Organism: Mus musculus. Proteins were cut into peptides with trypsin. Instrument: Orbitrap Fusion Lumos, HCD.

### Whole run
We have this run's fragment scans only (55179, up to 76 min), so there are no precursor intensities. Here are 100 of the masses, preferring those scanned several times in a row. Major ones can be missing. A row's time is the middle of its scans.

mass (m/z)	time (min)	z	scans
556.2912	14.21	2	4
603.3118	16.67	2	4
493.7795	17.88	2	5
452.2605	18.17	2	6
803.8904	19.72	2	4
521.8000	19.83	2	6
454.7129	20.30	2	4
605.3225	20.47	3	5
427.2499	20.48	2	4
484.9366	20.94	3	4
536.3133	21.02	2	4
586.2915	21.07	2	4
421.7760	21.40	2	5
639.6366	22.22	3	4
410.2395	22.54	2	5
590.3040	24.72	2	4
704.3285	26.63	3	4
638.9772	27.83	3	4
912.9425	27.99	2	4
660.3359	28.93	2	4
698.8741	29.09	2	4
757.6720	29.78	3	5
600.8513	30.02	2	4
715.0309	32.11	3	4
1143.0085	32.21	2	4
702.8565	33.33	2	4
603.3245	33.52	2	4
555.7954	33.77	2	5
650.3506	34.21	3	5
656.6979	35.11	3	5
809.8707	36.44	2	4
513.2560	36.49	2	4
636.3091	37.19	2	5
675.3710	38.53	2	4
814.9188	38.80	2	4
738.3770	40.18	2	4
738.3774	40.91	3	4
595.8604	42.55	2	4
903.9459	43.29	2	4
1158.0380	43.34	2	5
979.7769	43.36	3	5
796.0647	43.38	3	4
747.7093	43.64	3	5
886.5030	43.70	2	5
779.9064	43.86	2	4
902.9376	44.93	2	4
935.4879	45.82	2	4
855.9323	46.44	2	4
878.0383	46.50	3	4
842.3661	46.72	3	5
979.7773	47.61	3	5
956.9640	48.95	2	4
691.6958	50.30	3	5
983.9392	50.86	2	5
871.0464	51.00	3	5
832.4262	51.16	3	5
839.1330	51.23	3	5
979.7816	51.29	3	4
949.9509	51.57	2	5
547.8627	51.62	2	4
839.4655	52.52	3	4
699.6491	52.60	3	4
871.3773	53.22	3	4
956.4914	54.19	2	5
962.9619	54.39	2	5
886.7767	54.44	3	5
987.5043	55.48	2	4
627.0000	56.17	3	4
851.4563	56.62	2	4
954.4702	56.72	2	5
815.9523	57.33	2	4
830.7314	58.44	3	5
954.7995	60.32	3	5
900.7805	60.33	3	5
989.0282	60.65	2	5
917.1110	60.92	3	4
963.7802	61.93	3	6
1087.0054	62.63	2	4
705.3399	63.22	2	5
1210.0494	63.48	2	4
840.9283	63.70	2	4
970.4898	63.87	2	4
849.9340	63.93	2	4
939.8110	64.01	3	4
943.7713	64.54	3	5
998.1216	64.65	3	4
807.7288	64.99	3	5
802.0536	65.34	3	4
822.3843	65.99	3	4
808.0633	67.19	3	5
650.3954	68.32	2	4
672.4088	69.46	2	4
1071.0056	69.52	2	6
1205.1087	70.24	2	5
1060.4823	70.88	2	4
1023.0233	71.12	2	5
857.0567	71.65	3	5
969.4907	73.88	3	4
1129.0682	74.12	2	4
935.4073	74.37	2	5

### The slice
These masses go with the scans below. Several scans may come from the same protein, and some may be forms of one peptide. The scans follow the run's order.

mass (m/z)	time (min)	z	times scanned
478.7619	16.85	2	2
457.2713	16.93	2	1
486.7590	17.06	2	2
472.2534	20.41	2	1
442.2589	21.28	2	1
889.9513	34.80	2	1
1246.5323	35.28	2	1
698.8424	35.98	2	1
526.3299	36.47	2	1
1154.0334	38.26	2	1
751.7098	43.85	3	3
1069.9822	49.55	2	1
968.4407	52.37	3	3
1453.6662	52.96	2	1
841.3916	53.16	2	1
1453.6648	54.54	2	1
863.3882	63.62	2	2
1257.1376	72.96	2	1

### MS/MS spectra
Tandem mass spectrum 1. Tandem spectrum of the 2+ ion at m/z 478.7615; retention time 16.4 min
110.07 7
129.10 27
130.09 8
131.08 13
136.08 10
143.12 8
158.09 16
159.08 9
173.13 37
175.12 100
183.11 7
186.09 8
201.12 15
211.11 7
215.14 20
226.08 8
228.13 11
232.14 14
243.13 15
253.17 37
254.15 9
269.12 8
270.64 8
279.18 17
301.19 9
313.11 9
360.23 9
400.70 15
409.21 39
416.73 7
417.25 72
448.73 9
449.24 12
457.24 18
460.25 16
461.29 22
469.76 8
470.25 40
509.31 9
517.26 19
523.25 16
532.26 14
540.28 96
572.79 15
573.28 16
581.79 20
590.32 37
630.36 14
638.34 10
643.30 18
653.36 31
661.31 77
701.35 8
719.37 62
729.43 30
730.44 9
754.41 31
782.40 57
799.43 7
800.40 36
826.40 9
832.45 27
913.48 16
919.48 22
Fragment matches:
- y1, 175.12
- y3, 417.25
- y5, 661.31
- y6^2, 409.21
- b4, 540.28
- b4^2, 270.64
- b5, 653.36
- b6, 782.40
- y1-17, 158.09
- y6-17^2, 400.70
- b2-17, 279.18
- b4-17, 523.25
- a6, 754.41
- prec-18^2, 469.76
- prec-17^2, 470.25
- internal LE-28, 215.14
- internal LE, 243.13
Leading candidate: [Delta:H(2)C(2)]-LREDLER
Estimated confidence: 80%
Lower-ranked matches: -
Protein: Small ribosomal subunit protein uS13 (Rps18, P62270), if the peptide is right

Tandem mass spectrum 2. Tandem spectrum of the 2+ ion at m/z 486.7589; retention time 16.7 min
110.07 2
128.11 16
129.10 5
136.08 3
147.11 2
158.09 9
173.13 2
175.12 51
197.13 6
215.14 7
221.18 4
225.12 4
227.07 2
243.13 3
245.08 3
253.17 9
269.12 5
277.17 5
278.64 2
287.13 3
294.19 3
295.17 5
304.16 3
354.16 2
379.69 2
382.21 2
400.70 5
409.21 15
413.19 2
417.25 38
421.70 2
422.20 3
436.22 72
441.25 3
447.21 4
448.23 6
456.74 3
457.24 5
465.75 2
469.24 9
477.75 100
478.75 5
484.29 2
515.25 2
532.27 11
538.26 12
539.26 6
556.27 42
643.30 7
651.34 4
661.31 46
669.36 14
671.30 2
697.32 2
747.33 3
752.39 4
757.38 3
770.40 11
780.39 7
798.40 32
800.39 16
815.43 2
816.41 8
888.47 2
Fragment matches:
- y1, 175.12
- y2, 304.16
- y3, 417.25
- y4, 532.27
- y5, 661.31
- y6^2, 409.21
- b3, 441.25
- b4, 556.27
- b4^2, 278.64
- b5, 669.36
- b6, 798.40
- y1-17, 158.09
- y2-17, 287.13
- y4-17, 515.25
- y5-18, 643.30
- y6-17, 800.39
- y6-17^2, 400.70
- b2-18, 294.19
- b2-17, 295.17
- b4-18, 538.26
- b5-18, 651.34
- b6-18, 780.39
- a1, 128.11
- a6, 770.40
- prec-18^2, 477.75
- internal LE-28, 215.14
- internal LE-18, 225.12
- internal ED-18, 227.07
- internal LE, 243.13
- internal ED, 245.08
Leading candidate: [Acetyl]-LREDLER
Estimated confidence: 90%
Lower-ranked matches: -
Protein: Small ribosomal subunit protein uS13 (Rps18, P62270)

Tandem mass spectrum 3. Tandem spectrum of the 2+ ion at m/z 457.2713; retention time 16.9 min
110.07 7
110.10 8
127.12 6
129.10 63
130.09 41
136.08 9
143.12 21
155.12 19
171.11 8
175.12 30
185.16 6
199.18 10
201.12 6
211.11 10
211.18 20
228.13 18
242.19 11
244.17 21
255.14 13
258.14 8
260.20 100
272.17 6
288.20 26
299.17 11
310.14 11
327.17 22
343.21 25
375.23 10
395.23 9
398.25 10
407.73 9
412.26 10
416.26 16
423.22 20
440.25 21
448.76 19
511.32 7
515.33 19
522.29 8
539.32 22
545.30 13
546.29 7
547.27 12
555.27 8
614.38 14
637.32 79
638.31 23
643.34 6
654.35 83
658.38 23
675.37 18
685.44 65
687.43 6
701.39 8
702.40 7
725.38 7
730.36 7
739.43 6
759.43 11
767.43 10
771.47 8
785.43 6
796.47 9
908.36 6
Fragment matches:
- y2, 260.20
- y3, 375.23
- y6, 702.40
- y7, 759.43
- b1, 155.12
- b3, 327.17
- b4, 440.25
- b5, 539.32
- b6, 654.35
- b7, 767.43
- y1-18, 129.10
- y1-17, 130.09
- y2-18, 242.19
- b3-17, 310.14
- b4-17, 423.22
- b5-17, 522.29
- b6-17, 637.32
- a1, 127.12
- a3, 299.17
- a4, 412.26
- a5, 511.32
- a7, 739.43
- prec-17^2, 448.76
Leading candidate: [Delta:H(2)C(2)]-KGDIVDIK
Estimated confidence: 90%
Lower-ranked matches: -
Protein: Large ribosomal subunit protein eL21 (Rpl21, O09167)

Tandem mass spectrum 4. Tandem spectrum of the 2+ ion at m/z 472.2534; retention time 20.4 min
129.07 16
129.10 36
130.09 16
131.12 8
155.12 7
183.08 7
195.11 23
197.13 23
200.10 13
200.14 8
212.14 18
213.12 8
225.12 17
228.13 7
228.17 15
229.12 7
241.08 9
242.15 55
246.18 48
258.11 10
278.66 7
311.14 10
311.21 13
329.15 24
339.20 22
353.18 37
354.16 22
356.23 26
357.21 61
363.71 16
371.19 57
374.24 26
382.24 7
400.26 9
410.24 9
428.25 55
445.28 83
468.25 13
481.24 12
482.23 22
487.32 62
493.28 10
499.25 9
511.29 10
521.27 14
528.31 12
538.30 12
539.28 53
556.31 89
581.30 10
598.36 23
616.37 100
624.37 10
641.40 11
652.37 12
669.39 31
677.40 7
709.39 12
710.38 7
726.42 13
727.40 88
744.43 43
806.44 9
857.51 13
Fragment matches: none
Leading candidate: unknown
Several fragments fit a peptide of similar m/z: KVEAQLQELQVK (3+), giving b2 228.17, y2 246.18, b3 357.21, y3 374.24, b4 428.25, y4 487.32, b5 556.31, y5 616.37, b6 669.39, y6 744.43, y7 857.51

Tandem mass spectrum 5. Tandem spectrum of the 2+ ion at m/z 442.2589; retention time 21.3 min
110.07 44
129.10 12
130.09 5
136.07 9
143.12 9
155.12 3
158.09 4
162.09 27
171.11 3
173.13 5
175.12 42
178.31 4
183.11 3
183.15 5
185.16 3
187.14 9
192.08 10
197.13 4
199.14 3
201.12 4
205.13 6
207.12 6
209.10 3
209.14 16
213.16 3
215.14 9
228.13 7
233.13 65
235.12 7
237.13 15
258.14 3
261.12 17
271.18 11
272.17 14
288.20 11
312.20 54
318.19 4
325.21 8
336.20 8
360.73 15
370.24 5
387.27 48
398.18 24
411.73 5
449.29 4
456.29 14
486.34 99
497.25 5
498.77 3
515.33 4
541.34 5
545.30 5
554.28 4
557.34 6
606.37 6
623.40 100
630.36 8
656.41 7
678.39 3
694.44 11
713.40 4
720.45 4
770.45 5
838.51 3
Fragment matches:
- y1, 175.12
- y2, 288.20
- y3, 387.27
- y4, 486.34
- y5, 623.40
- y5^2, 312.20
- y6, 694.44
- b2, 261.12
- b3, 398.18
- b4, 497.25
- y1-17, 158.09
- y2-17, 271.18
- y3-17, 370.24
- y5-17, 606.37
- a1, 162.09
- a2, 233.13
- internal VL-28, 185.16
- internal VV, 199.14
- internal AH, 209.10
- internal HV-28, 209.14
- internal VL, 213.16
- internal HV, 237.13
- internal HVV, 336.20
- internal HVVL, 449.29
- Imm-H, 110.07
- Imm-Y, 136.07
Leading candidate: [Delta:H(2)C(2)]-YAHVVLR
Estimated confidence: 80%
Lower-ranked matches: -
Protein: Small ribosomal subunit protein uS13 (Rps18, P62270), if the peptide is right

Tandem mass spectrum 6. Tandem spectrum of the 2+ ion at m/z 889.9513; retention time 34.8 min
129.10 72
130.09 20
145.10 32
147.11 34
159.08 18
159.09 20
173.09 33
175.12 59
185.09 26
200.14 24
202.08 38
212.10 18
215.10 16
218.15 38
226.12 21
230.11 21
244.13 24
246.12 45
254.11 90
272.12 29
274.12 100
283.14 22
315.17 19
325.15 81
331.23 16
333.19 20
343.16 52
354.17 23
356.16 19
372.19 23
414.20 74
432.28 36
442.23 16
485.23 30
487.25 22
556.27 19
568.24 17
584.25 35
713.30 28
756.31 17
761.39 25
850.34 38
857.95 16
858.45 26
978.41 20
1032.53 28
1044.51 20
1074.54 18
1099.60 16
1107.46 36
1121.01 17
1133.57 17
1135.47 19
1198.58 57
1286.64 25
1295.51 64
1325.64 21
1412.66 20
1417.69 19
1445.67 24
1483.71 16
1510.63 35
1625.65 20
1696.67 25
Fragment matches:
- y1, 147.11
- y2, 218.15
- y3, 331.23
- y4, 432.28
- b2, 274.12
- b9, 1135.47
- b9^2, 568.24
- y1-18, 129.10
- y1-17, 130.09
- y2-18, 200.14
- a2, 246.12
- prec-64^2, 857.95
- Imm-W, 159.09
- prec-64^2 isotope, 858.45
Leading candidate: SWVDKM[Oxidation]QEDLVTLAK
Estimated confidence: 90%
Lower-ranked matches: -
Protein: Voltage-dependent calcium channel subunit alpha-2/delta-1 (Cacna2d1, O08532)

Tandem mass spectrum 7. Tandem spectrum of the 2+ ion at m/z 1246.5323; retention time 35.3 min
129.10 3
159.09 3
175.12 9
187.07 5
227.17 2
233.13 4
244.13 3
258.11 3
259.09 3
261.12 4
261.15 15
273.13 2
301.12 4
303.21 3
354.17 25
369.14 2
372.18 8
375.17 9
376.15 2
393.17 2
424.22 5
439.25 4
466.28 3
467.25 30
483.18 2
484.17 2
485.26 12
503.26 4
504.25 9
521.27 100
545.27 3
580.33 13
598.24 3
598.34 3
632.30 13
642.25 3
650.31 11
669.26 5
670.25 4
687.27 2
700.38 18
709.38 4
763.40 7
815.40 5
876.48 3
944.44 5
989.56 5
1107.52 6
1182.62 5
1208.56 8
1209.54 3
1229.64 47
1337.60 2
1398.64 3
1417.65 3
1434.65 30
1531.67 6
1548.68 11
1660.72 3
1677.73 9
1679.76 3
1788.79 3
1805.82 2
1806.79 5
Fragment matches:
- y1, 175.12
- y2, 303.21
- y3, 466.28
- y5, 700.38
- y6, 815.40
- y7, 944.44
- y8, 1107.52
- y9, 1208.56
- y10, 1337.60
- y11, 1434.65
- y12, 1548.68
- y13, 1677.73
- y14, 1805.82
- b3, 258.11
- b6, 687.27
- y12-17, 1531.67
- y13-17, 1660.72
- y14-17, 1788.79
- b4-18, 369.14
- b5-18, 483.18
- b5-17, 484.17
- b6-18, 669.26
- b6-17, 670.25
- Imm-W, 159.09
Leading candidate: EAGENWQENPETYEDSFYKR
Estimated confidence: 99%
Lower-ranked matches: -
Protein: Voltage-dependent calcium channel subunit alpha-2/delta-1 (Cacna2d1, O08532)

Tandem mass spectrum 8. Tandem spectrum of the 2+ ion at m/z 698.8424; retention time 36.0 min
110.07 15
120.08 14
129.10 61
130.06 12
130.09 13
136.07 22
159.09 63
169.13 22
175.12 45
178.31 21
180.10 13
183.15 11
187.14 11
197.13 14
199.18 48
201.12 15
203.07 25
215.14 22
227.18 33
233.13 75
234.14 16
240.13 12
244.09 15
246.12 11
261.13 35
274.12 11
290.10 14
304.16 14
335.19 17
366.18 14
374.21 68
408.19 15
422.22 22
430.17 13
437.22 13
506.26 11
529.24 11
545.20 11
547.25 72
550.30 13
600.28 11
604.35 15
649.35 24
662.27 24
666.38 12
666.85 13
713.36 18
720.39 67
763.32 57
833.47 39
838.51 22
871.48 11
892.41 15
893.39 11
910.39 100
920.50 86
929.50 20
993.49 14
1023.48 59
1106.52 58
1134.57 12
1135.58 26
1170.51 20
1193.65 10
Fragment matches:
- y1, 175.12
- y2, 304.16
- y5, 547.25
- y6, 662.27
- y7, 763.32
- y8, 910.39
- y9, 1023.48
- y10, 1170.51
- b2, 227.18
- b3, 374.21
- y5-18, 529.24
- y10-64, 1106.52
- a2, 199.18
- prec-64^2, 666.85
- internal GGE, 244.09
- internal M[Oxidation]LF, 408.19
- Imm-F, 120.08
Leading candidate: IIM[Oxidation]LFTDGGEER
Estimated confidence: 99%
Lower-ranked matches: -
Protein: Voltage-dependent calcium channel subunit alpha-2/delta-1 (Cacna2d1, O08532)

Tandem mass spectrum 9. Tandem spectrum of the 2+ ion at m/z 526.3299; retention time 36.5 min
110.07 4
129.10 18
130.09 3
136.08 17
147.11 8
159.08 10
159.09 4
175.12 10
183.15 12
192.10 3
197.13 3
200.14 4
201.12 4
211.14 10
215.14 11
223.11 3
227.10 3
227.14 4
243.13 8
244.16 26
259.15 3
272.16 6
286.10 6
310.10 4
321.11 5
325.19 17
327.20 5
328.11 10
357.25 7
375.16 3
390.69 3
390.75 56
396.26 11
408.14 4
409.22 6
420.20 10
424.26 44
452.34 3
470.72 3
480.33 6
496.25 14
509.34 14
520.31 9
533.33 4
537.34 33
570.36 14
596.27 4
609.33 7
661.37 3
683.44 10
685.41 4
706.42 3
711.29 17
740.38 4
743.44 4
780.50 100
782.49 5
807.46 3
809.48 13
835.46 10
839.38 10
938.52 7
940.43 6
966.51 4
Fragment matches:
- y1, 147.11
- y2, 244.16
- y3, 357.25
- y5, 570.36
- y6, 683.44
- y7, 780.50
- y7^2, 390.75
- b2, 159.08
- b3, 272.16
- y1-18, 129.10
- y1-17, 130.09
- y2-17, 227.14
- internal PLN, 325.19
- internal LNV, 327.20
- internal PLNV, 424.26
- internal PLNVL, 537.34
Leading candidate: TGIPLNVLPK
Estimated confidence: 99%
Lower-ranked matches: -

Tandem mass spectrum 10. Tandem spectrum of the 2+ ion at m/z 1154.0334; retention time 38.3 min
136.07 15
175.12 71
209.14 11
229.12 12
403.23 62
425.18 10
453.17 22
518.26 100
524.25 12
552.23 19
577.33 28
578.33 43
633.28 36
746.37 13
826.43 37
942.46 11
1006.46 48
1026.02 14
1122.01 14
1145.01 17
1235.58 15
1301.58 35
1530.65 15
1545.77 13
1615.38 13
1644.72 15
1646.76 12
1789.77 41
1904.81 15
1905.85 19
Fragment matches:
- y1, 175.12
- y3, 403.23
- y4, 518.26
- y5, 633.28
- y6, 746.37
- y11, 1301.58
- y13, 1530.65
- b8, 1006.46
- b11, 1235.58
- b15, 1789.77
- b16, 1904.81
- prec-18^2, 1145.01
- internal LN[Deamidated], 229.12
- Imm-Y, 136.07
Leading candidate: SREYQLNDSAAYYLN[Deamidated]DLDR
Estimated confidence: 90%
Lower-ranked matches: -
Protein: Guanine nucleotide-binding protein G(i) subunit alpha-1 (Gnai1, B2RSH2)

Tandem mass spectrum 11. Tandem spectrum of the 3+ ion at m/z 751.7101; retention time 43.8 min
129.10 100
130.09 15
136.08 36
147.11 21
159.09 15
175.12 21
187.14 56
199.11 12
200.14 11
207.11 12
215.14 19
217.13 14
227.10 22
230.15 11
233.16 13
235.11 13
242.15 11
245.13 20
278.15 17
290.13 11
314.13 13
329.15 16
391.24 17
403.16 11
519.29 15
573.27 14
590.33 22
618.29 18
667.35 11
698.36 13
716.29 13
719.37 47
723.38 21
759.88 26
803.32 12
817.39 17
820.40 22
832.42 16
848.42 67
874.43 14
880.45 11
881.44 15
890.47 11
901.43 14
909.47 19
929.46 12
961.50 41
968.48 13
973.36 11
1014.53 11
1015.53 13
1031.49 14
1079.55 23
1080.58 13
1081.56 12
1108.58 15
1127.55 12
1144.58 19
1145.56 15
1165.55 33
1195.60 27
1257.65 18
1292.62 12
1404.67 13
Fragment matches:
- y1, 147.11
- y2, 278.15
- y3, 391.24
- y4, 519.29
- y5, 590.33
- y6, 719.37
- y7, 848.42
- y8, 961.50
- y9, 1108.58
- y10, 1195.60
- b2, 215.14
- b8, 832.42
- b9, 929.46
- b11, 1145.56
- b12, 1292.62
- y1-18, 129.10
- y1-17, 130.09
- y12-17, 1404.67
- b11-18, 1127.55
- a2, 187.14
- internal SPE, 314.13
- internal EAQ, 329.15
Leading candidate: TLKPGTM[Oxidation]SPESFLEEAQIMK
Estimated confidence: 99%
Lower-ranked matches: -
Protein: Tyrosine-protein kinase Fyn (Fyn, P39688)

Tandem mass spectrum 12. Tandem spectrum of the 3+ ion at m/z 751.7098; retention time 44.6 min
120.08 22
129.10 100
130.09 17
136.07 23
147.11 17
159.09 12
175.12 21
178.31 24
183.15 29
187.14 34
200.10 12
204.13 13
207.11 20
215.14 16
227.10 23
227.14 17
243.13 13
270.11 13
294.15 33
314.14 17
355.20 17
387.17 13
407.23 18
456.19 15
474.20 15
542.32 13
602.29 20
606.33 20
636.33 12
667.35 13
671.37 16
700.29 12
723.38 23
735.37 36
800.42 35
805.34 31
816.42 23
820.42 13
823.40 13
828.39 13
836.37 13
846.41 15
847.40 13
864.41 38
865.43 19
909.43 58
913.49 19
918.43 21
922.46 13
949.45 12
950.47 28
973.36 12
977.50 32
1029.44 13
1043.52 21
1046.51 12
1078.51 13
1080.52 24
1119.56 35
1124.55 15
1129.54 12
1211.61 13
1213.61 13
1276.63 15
Fragment matches:
- y1, 147.11
- y2, 294.15
- y3, 407.23
- y5, 606.33
- y6, 735.37
- y7, 864.41
- y8, 977.50
- y9, 1124.55
- y10, 1211.61
- y14^2, 828.39
- b2, 215.14
- b8, 816.42
- b9, 913.49
- b11, 1129.54
- b12, 1276.63
- y1-18, 129.10
- y1-17, 130.09
- y6-64, 671.37
- y7-64, 800.42
- y7-18, 846.41
- y7-17, 847.40
- a2, 187.14
- internal SPE, 314.14
- internal PGTM, 387.17
- internal PGTMS, 474.20
- Imm-F, 120.08
Leading candidate: TLKPGTMSPESFLEEAQIM[Oxidation]K
Estimated confidence: 99%
Lower-ranked matches: -
Protein: Tyrosine-protein kinase Fyn (Fyn, P39688)

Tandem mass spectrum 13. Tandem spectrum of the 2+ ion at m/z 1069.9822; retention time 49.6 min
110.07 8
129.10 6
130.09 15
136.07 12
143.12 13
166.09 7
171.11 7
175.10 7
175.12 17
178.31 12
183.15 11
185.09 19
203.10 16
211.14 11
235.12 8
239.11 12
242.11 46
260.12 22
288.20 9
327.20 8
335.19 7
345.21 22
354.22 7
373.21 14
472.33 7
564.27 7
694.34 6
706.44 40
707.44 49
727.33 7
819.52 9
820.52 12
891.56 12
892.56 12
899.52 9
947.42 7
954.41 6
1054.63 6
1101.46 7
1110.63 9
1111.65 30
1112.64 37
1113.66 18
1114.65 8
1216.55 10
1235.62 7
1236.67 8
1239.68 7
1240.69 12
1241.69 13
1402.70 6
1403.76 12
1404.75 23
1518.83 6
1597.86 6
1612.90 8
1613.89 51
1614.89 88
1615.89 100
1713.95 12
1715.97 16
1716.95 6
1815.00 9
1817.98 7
Fragment matches:
- y3, 335.19
- y5, 564.27
- y6, 727.33
- y8, 947.42
- b2, 171.11
- y1-18, 129.10
- y1-17, 130.09
- a2, 143.12
- Imm-Y, 136.07
Leading candidate: LGAGQFGEVWM[Oxidation]GYYNN[Deamidated]STK
Estimated confidence: 30%
Lower-ranked matches: LGAGQFGEVWM[Oxidation]GYYN[Deamidated]NSTK, 20%

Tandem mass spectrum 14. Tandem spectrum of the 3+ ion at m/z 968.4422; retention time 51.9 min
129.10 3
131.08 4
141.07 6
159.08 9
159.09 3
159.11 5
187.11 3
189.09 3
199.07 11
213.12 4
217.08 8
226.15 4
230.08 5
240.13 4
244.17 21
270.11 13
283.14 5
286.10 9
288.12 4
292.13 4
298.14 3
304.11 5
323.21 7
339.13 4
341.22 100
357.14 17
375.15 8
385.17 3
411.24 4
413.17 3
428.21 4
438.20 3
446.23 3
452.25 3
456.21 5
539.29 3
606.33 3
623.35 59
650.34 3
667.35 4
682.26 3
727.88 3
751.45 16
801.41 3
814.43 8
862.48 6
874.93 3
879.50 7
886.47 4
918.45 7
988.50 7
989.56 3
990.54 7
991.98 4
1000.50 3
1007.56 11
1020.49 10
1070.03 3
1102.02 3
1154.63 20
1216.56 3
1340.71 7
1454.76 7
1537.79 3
Fragment matches:
- y2, 244.17
- y3, 341.22
- y6, 623.35
- y7, 751.45
- y8, 879.50
- y9, 1007.56
- y13^2, 801.41
- b2, 159.08
- y1-18, 129.10
- y2-18, 226.15
- y3-18, 323.21
- y4-17, 452.25
- y6-17, 606.33
- y8-17, 862.48
- y9-17, 990.54
- b2-18, 141.07
- b3-17, 270.11
- b4-17, 357.14
- a2, 131.08
- internal PGQ, 283.14
- internal YQ, 292.13
- Imm-W, 159.09
Leading candidate: ASQSLDYDGDSYMNWYQQKPGQPPK
Estimated confidence: 90%
Lower-ranked matches: -
Protein: Ig kappa chain V-III region PC 7210 (P01668)

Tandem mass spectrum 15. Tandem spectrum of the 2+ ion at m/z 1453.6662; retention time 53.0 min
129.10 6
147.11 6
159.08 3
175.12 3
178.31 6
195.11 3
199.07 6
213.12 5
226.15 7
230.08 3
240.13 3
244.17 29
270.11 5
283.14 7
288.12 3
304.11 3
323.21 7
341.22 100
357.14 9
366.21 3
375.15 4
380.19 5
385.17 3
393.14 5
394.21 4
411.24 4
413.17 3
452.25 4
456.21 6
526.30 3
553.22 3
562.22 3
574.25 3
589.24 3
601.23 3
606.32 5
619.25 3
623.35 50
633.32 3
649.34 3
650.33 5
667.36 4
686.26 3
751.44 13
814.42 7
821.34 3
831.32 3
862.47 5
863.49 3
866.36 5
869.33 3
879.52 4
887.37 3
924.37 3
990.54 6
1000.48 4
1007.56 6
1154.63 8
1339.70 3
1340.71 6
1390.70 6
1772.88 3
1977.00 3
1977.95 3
Fragment matches:
- y1, 147.11
- y2, 244.17
- y3, 341.22
- y5, 526.30
- y6, 623.35
- y7, 751.44
- y9, 1007.56
- b2, 159.08
- b3, 288.12
- b4, 375.15
- y1-18, 129.10
- y2-18, 226.15
- y3-18, 323.21
- y4-17, 452.25
- y6-17, 606.32
- y8-17, 862.47
- y9-17, 990.54
- b3-18, 270.11
- b4-18, 357.14
- internal PP, 195.11
- internal PGQ, 283.14
- internal PGQP, 380.19
Leading candidate: ASQ[Deamidated]SLDYDGDSYMNWYQQKPGQPPK isolated at M+2
Estimated confidence: 90%
Lower-ranked matches: -
Protein: Ig kappa chain V-III region PC 7210 (P01668)

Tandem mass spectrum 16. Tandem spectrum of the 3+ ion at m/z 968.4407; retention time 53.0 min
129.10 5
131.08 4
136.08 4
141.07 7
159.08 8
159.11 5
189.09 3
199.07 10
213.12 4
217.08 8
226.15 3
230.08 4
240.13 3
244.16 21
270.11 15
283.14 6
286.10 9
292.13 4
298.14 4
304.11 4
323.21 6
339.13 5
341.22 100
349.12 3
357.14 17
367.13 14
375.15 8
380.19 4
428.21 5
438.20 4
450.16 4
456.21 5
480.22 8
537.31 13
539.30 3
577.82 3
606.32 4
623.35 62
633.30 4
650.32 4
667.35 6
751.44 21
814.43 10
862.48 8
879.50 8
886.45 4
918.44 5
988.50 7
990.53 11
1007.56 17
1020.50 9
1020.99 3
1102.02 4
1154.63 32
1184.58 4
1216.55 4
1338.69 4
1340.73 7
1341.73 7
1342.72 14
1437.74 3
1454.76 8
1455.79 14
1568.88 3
The same precursor as scan 14. The peaks in common include that scan's b2, y2, y3, y6, y7, y8 and y9.
Fragment matches:
- y2, 244.16
- y3, 341.22
- y6, 623.35
- y7, 751.44
- y8, 879.50
- y9, 1007.56
- b2, 159.08
- y1-18, 129.10
- y2-18, 226.15
- y3-18, 323.21
- y6-17, 606.32
- y8-17, 862.48
- y9-17, 990.53
- b2-18, 141.07
- b3-17, 270.11
- b4-17, 357.14
- a2, 131.08
- internal PGQ, 283.14
- internal YQ, 292.13
- internal PGQP, 380.19
- Imm-Y, 136.08
Leading candidate: ASQSLDYDGDSYMNWYQQKPGQPPK
Estimated confidence: 90%
Lower-ranked matches: -
Protein: Ig kappa chain V-III region PC 7210 (P01668)

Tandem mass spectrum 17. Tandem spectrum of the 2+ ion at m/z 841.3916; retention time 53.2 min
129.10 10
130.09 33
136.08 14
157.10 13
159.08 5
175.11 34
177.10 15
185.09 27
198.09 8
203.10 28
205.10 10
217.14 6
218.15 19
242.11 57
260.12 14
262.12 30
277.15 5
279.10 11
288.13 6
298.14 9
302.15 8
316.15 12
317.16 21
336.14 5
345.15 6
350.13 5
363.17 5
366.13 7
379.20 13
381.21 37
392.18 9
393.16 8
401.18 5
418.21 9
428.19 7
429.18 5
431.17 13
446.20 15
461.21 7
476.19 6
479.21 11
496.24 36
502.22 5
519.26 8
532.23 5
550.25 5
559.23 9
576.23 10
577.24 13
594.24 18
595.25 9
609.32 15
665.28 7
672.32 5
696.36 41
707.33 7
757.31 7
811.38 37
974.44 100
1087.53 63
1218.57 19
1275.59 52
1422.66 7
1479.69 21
Fragment matches:
- y2, 218.15
- y3, 381.21
- y4, 496.24
- y5, 609.32
- y6, 696.36
- y7, 811.38
- y8, 974.44
- y9, 1087.53
- y10, 1218.57
- y11, 1275.59
- y12, 1422.66
- y13, 1479.69
- b2, 203.10
- b3, 260.12
- b6, 595.25
- y1-18, 129.10
- y1-17, 130.09
- y4-17, 479.21
- b2-18, 185.09
- b3-18, 242.11
- b5-18, 446.20
- b6-18, 577.24
- a2, 175.11
- internal TG, 159.08
- internal GF-28, 177.10
- internal GF, 205.10
- internal GFG, 262.12
- internal IY, 277.15
- internal YD, 279.10
- internal DSL-18, 298.14
- internal GMI, 302.15
- internal DSL, 316.15
- internal FGM, 336.14
- internal DYA, 350.13
- internal TGFG, 363.17
- internal YDS, 366.13
- internal IYD, 392.18
- internal GFGM, 393.16
- internal DSLD, 431.17
- Imm-Y, 136.08
Leading candidate: TTGFGMIYDSLDYAK
Estimated confidence: 99%
Lower-ranked matches: -
Protein: Small ribosomal subunit protein eS24 (Rps24, P62849)

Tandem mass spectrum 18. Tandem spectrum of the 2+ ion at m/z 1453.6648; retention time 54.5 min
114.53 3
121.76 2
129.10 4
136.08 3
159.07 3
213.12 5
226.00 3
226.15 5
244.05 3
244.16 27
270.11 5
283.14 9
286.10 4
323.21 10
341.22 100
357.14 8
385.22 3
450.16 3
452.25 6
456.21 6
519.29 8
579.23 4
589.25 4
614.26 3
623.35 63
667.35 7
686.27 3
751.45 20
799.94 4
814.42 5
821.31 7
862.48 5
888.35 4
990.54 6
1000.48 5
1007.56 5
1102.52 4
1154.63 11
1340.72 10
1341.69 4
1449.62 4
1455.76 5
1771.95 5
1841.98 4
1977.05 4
Fragment matches:
- y2, 244.16
- y3, 341.22
- y6, 623.35
- y7, 751.45
- y9, 1007.56
- b2, 159.07
- y1-18, 129.10
- y2-18, 226.15
- y3-18, 323.21
- y4-17, 452.25
- y8-17, 862.48
- y9-17, 990.54
- b3-17, 270.11
- b4-17, 357.14
- internal PGQ, 283.14
- Imm-Y, 136.08
Leading candidate: ASQSLDYDGDSYMNWYQQKPGQPPK isolated at M+3
Estimated confidence: 65%
Lower-ranked matches: ASQ[Deamidated]SLDYDGDSYMNWYQQKPGQPPK isolated at M+2, 25%
Protein: Ig kappa chain V-III region PC 7210 (P01668)

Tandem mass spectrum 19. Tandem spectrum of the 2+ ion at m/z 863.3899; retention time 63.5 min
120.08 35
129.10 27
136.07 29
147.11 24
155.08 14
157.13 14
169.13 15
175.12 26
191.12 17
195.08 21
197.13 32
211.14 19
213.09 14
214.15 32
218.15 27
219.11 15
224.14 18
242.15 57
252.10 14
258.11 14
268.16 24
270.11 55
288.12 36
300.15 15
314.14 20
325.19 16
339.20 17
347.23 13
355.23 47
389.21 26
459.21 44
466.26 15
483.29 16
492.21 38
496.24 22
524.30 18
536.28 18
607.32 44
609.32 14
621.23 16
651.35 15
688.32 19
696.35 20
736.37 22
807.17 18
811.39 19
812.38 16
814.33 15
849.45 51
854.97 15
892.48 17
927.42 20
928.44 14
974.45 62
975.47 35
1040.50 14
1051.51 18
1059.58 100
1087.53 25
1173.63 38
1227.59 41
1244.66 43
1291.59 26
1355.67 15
Relative to scan 17, this peptide measures about 44.00 Da heavier. Shared peaks include scan 17's y2, y4, y5, y6, y7, y8 and y9.
Fragment matches:
- y1, 147.11
- y2, 218.15
- y4, 496.24
- y5, 609.32
- y6, 696.35
- y7, 811.39
- y8, 974.45
- y9, 1087.53
- y11, 1291.59
- b3, 288.12
- b5, 492.21
- y1-18, 129.10
- y11-64, 1227.59
- b2-18, 213.09
- b3-18, 270.11
- b6-18, 621.23
- Imm-F, 120.08
- Imm-Y, 136.07
Leading candidate: [Formyl]-TTGFGM[Oxidation]IYDSLDYAK
Estimated confidence: 85%
Lower-ranked matches: -
Protein: Small ribosomal subunit protein eS24 (Rps24, P62849)

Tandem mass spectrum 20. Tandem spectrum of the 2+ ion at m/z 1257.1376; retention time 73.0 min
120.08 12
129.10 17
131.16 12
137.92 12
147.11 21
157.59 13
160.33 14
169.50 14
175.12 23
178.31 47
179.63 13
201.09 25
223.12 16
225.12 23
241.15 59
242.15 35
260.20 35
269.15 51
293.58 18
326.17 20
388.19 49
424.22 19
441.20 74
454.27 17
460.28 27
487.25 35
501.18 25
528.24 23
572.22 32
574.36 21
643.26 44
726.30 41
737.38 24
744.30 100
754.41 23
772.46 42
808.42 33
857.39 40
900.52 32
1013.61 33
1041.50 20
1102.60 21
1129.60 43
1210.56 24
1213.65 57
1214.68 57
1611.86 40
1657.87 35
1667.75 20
Fragment matches:
- y1, 147.11
- y2, 260.20
- y4, 460.28
- y7, 772.46
- y8, 900.52
- y9, 1013.61
- b2, 269.15
- b3, 326.17
- b4, 441.20
- b7, 744.30
- b8, 857.39
- y1-18, 129.10
- b7-18, 726.30
- a2, 241.15
Leading candidate: [Delta:H(2)C(2)]-LEGDSTDLSDQIAELQAQIAELK
Estimated confidence: 90%
Lower-ranked matches: -

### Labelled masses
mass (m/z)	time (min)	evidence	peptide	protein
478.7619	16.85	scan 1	[Delta:H(2)C(2)]-LREDLER (uncertain)	Rps18, if the peptide is right
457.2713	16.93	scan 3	[Delta:H(2)C(2)]-KGDIVDIK	Rpl21
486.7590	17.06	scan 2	[Acetyl]-LREDLER	Rps18
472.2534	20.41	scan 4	unknown	-
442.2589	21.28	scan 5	[Delta:H(2)C(2)]-YAHVVLR (uncertain)	Rps18, if the peptide is right
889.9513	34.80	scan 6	SWVDKM[Oxidation]QEDLVTLAK	Cacna2d1
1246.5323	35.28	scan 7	EAGENWQENPETYEDSFYKR	Cacna2d1
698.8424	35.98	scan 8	IIM[Oxidation]LFTDGGEER	Cacna2d1
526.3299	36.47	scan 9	TGIPLNVLPK	-
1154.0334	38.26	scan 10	SREYQLNDSAAYYLN[Deamidated]DLDR	Gnai1
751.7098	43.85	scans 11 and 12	TLKPGTMSPESFLEEAQIM[Oxidation]K	Fyn
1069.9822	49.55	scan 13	LGAGQFGEVWM[Oxidation]GYYNN[Deamidated]STK (only a guess)	-
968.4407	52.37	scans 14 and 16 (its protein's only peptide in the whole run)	ASQSLDYDGDSYMNWYQQKPGQPPK	Ig kappa chain V-III region PC 7210 (P01668) (rests on one peptide)
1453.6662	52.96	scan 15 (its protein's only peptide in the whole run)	ASQ[Deamidated]SLDYDGDSYMNWYQQKPGQPPK isolated at M+2	Ig kappa chain V-III region PC 7210 (P01668) (rests on one peptide)
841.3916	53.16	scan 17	TTGFGMIYDSLDYAK	Rps24
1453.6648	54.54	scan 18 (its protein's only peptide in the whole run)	ASQSLDYDGDSYMNWYQQKPGQPPK isolated at M+3 (uncertain)	Ig kappa chain V-III region PC 7210 (P01668) (rests on one peptide)
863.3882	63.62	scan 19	[Formyl]-TTGFGM[Oxidation]IYDSLDYAK	Rps24
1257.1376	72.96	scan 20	[Delta:H(2)C(2)]-LEGDSTDLSDQIAELQAQIAELK	-

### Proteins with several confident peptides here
- Scans 6, 7 and 8: 3 peptides of Voltage-dependent calcium channel subunit alpha-2/delta-1 (Cacna2d1, O08532). These scans cover residues 35-49, 357-368 and 747-766 of its 1103 residues.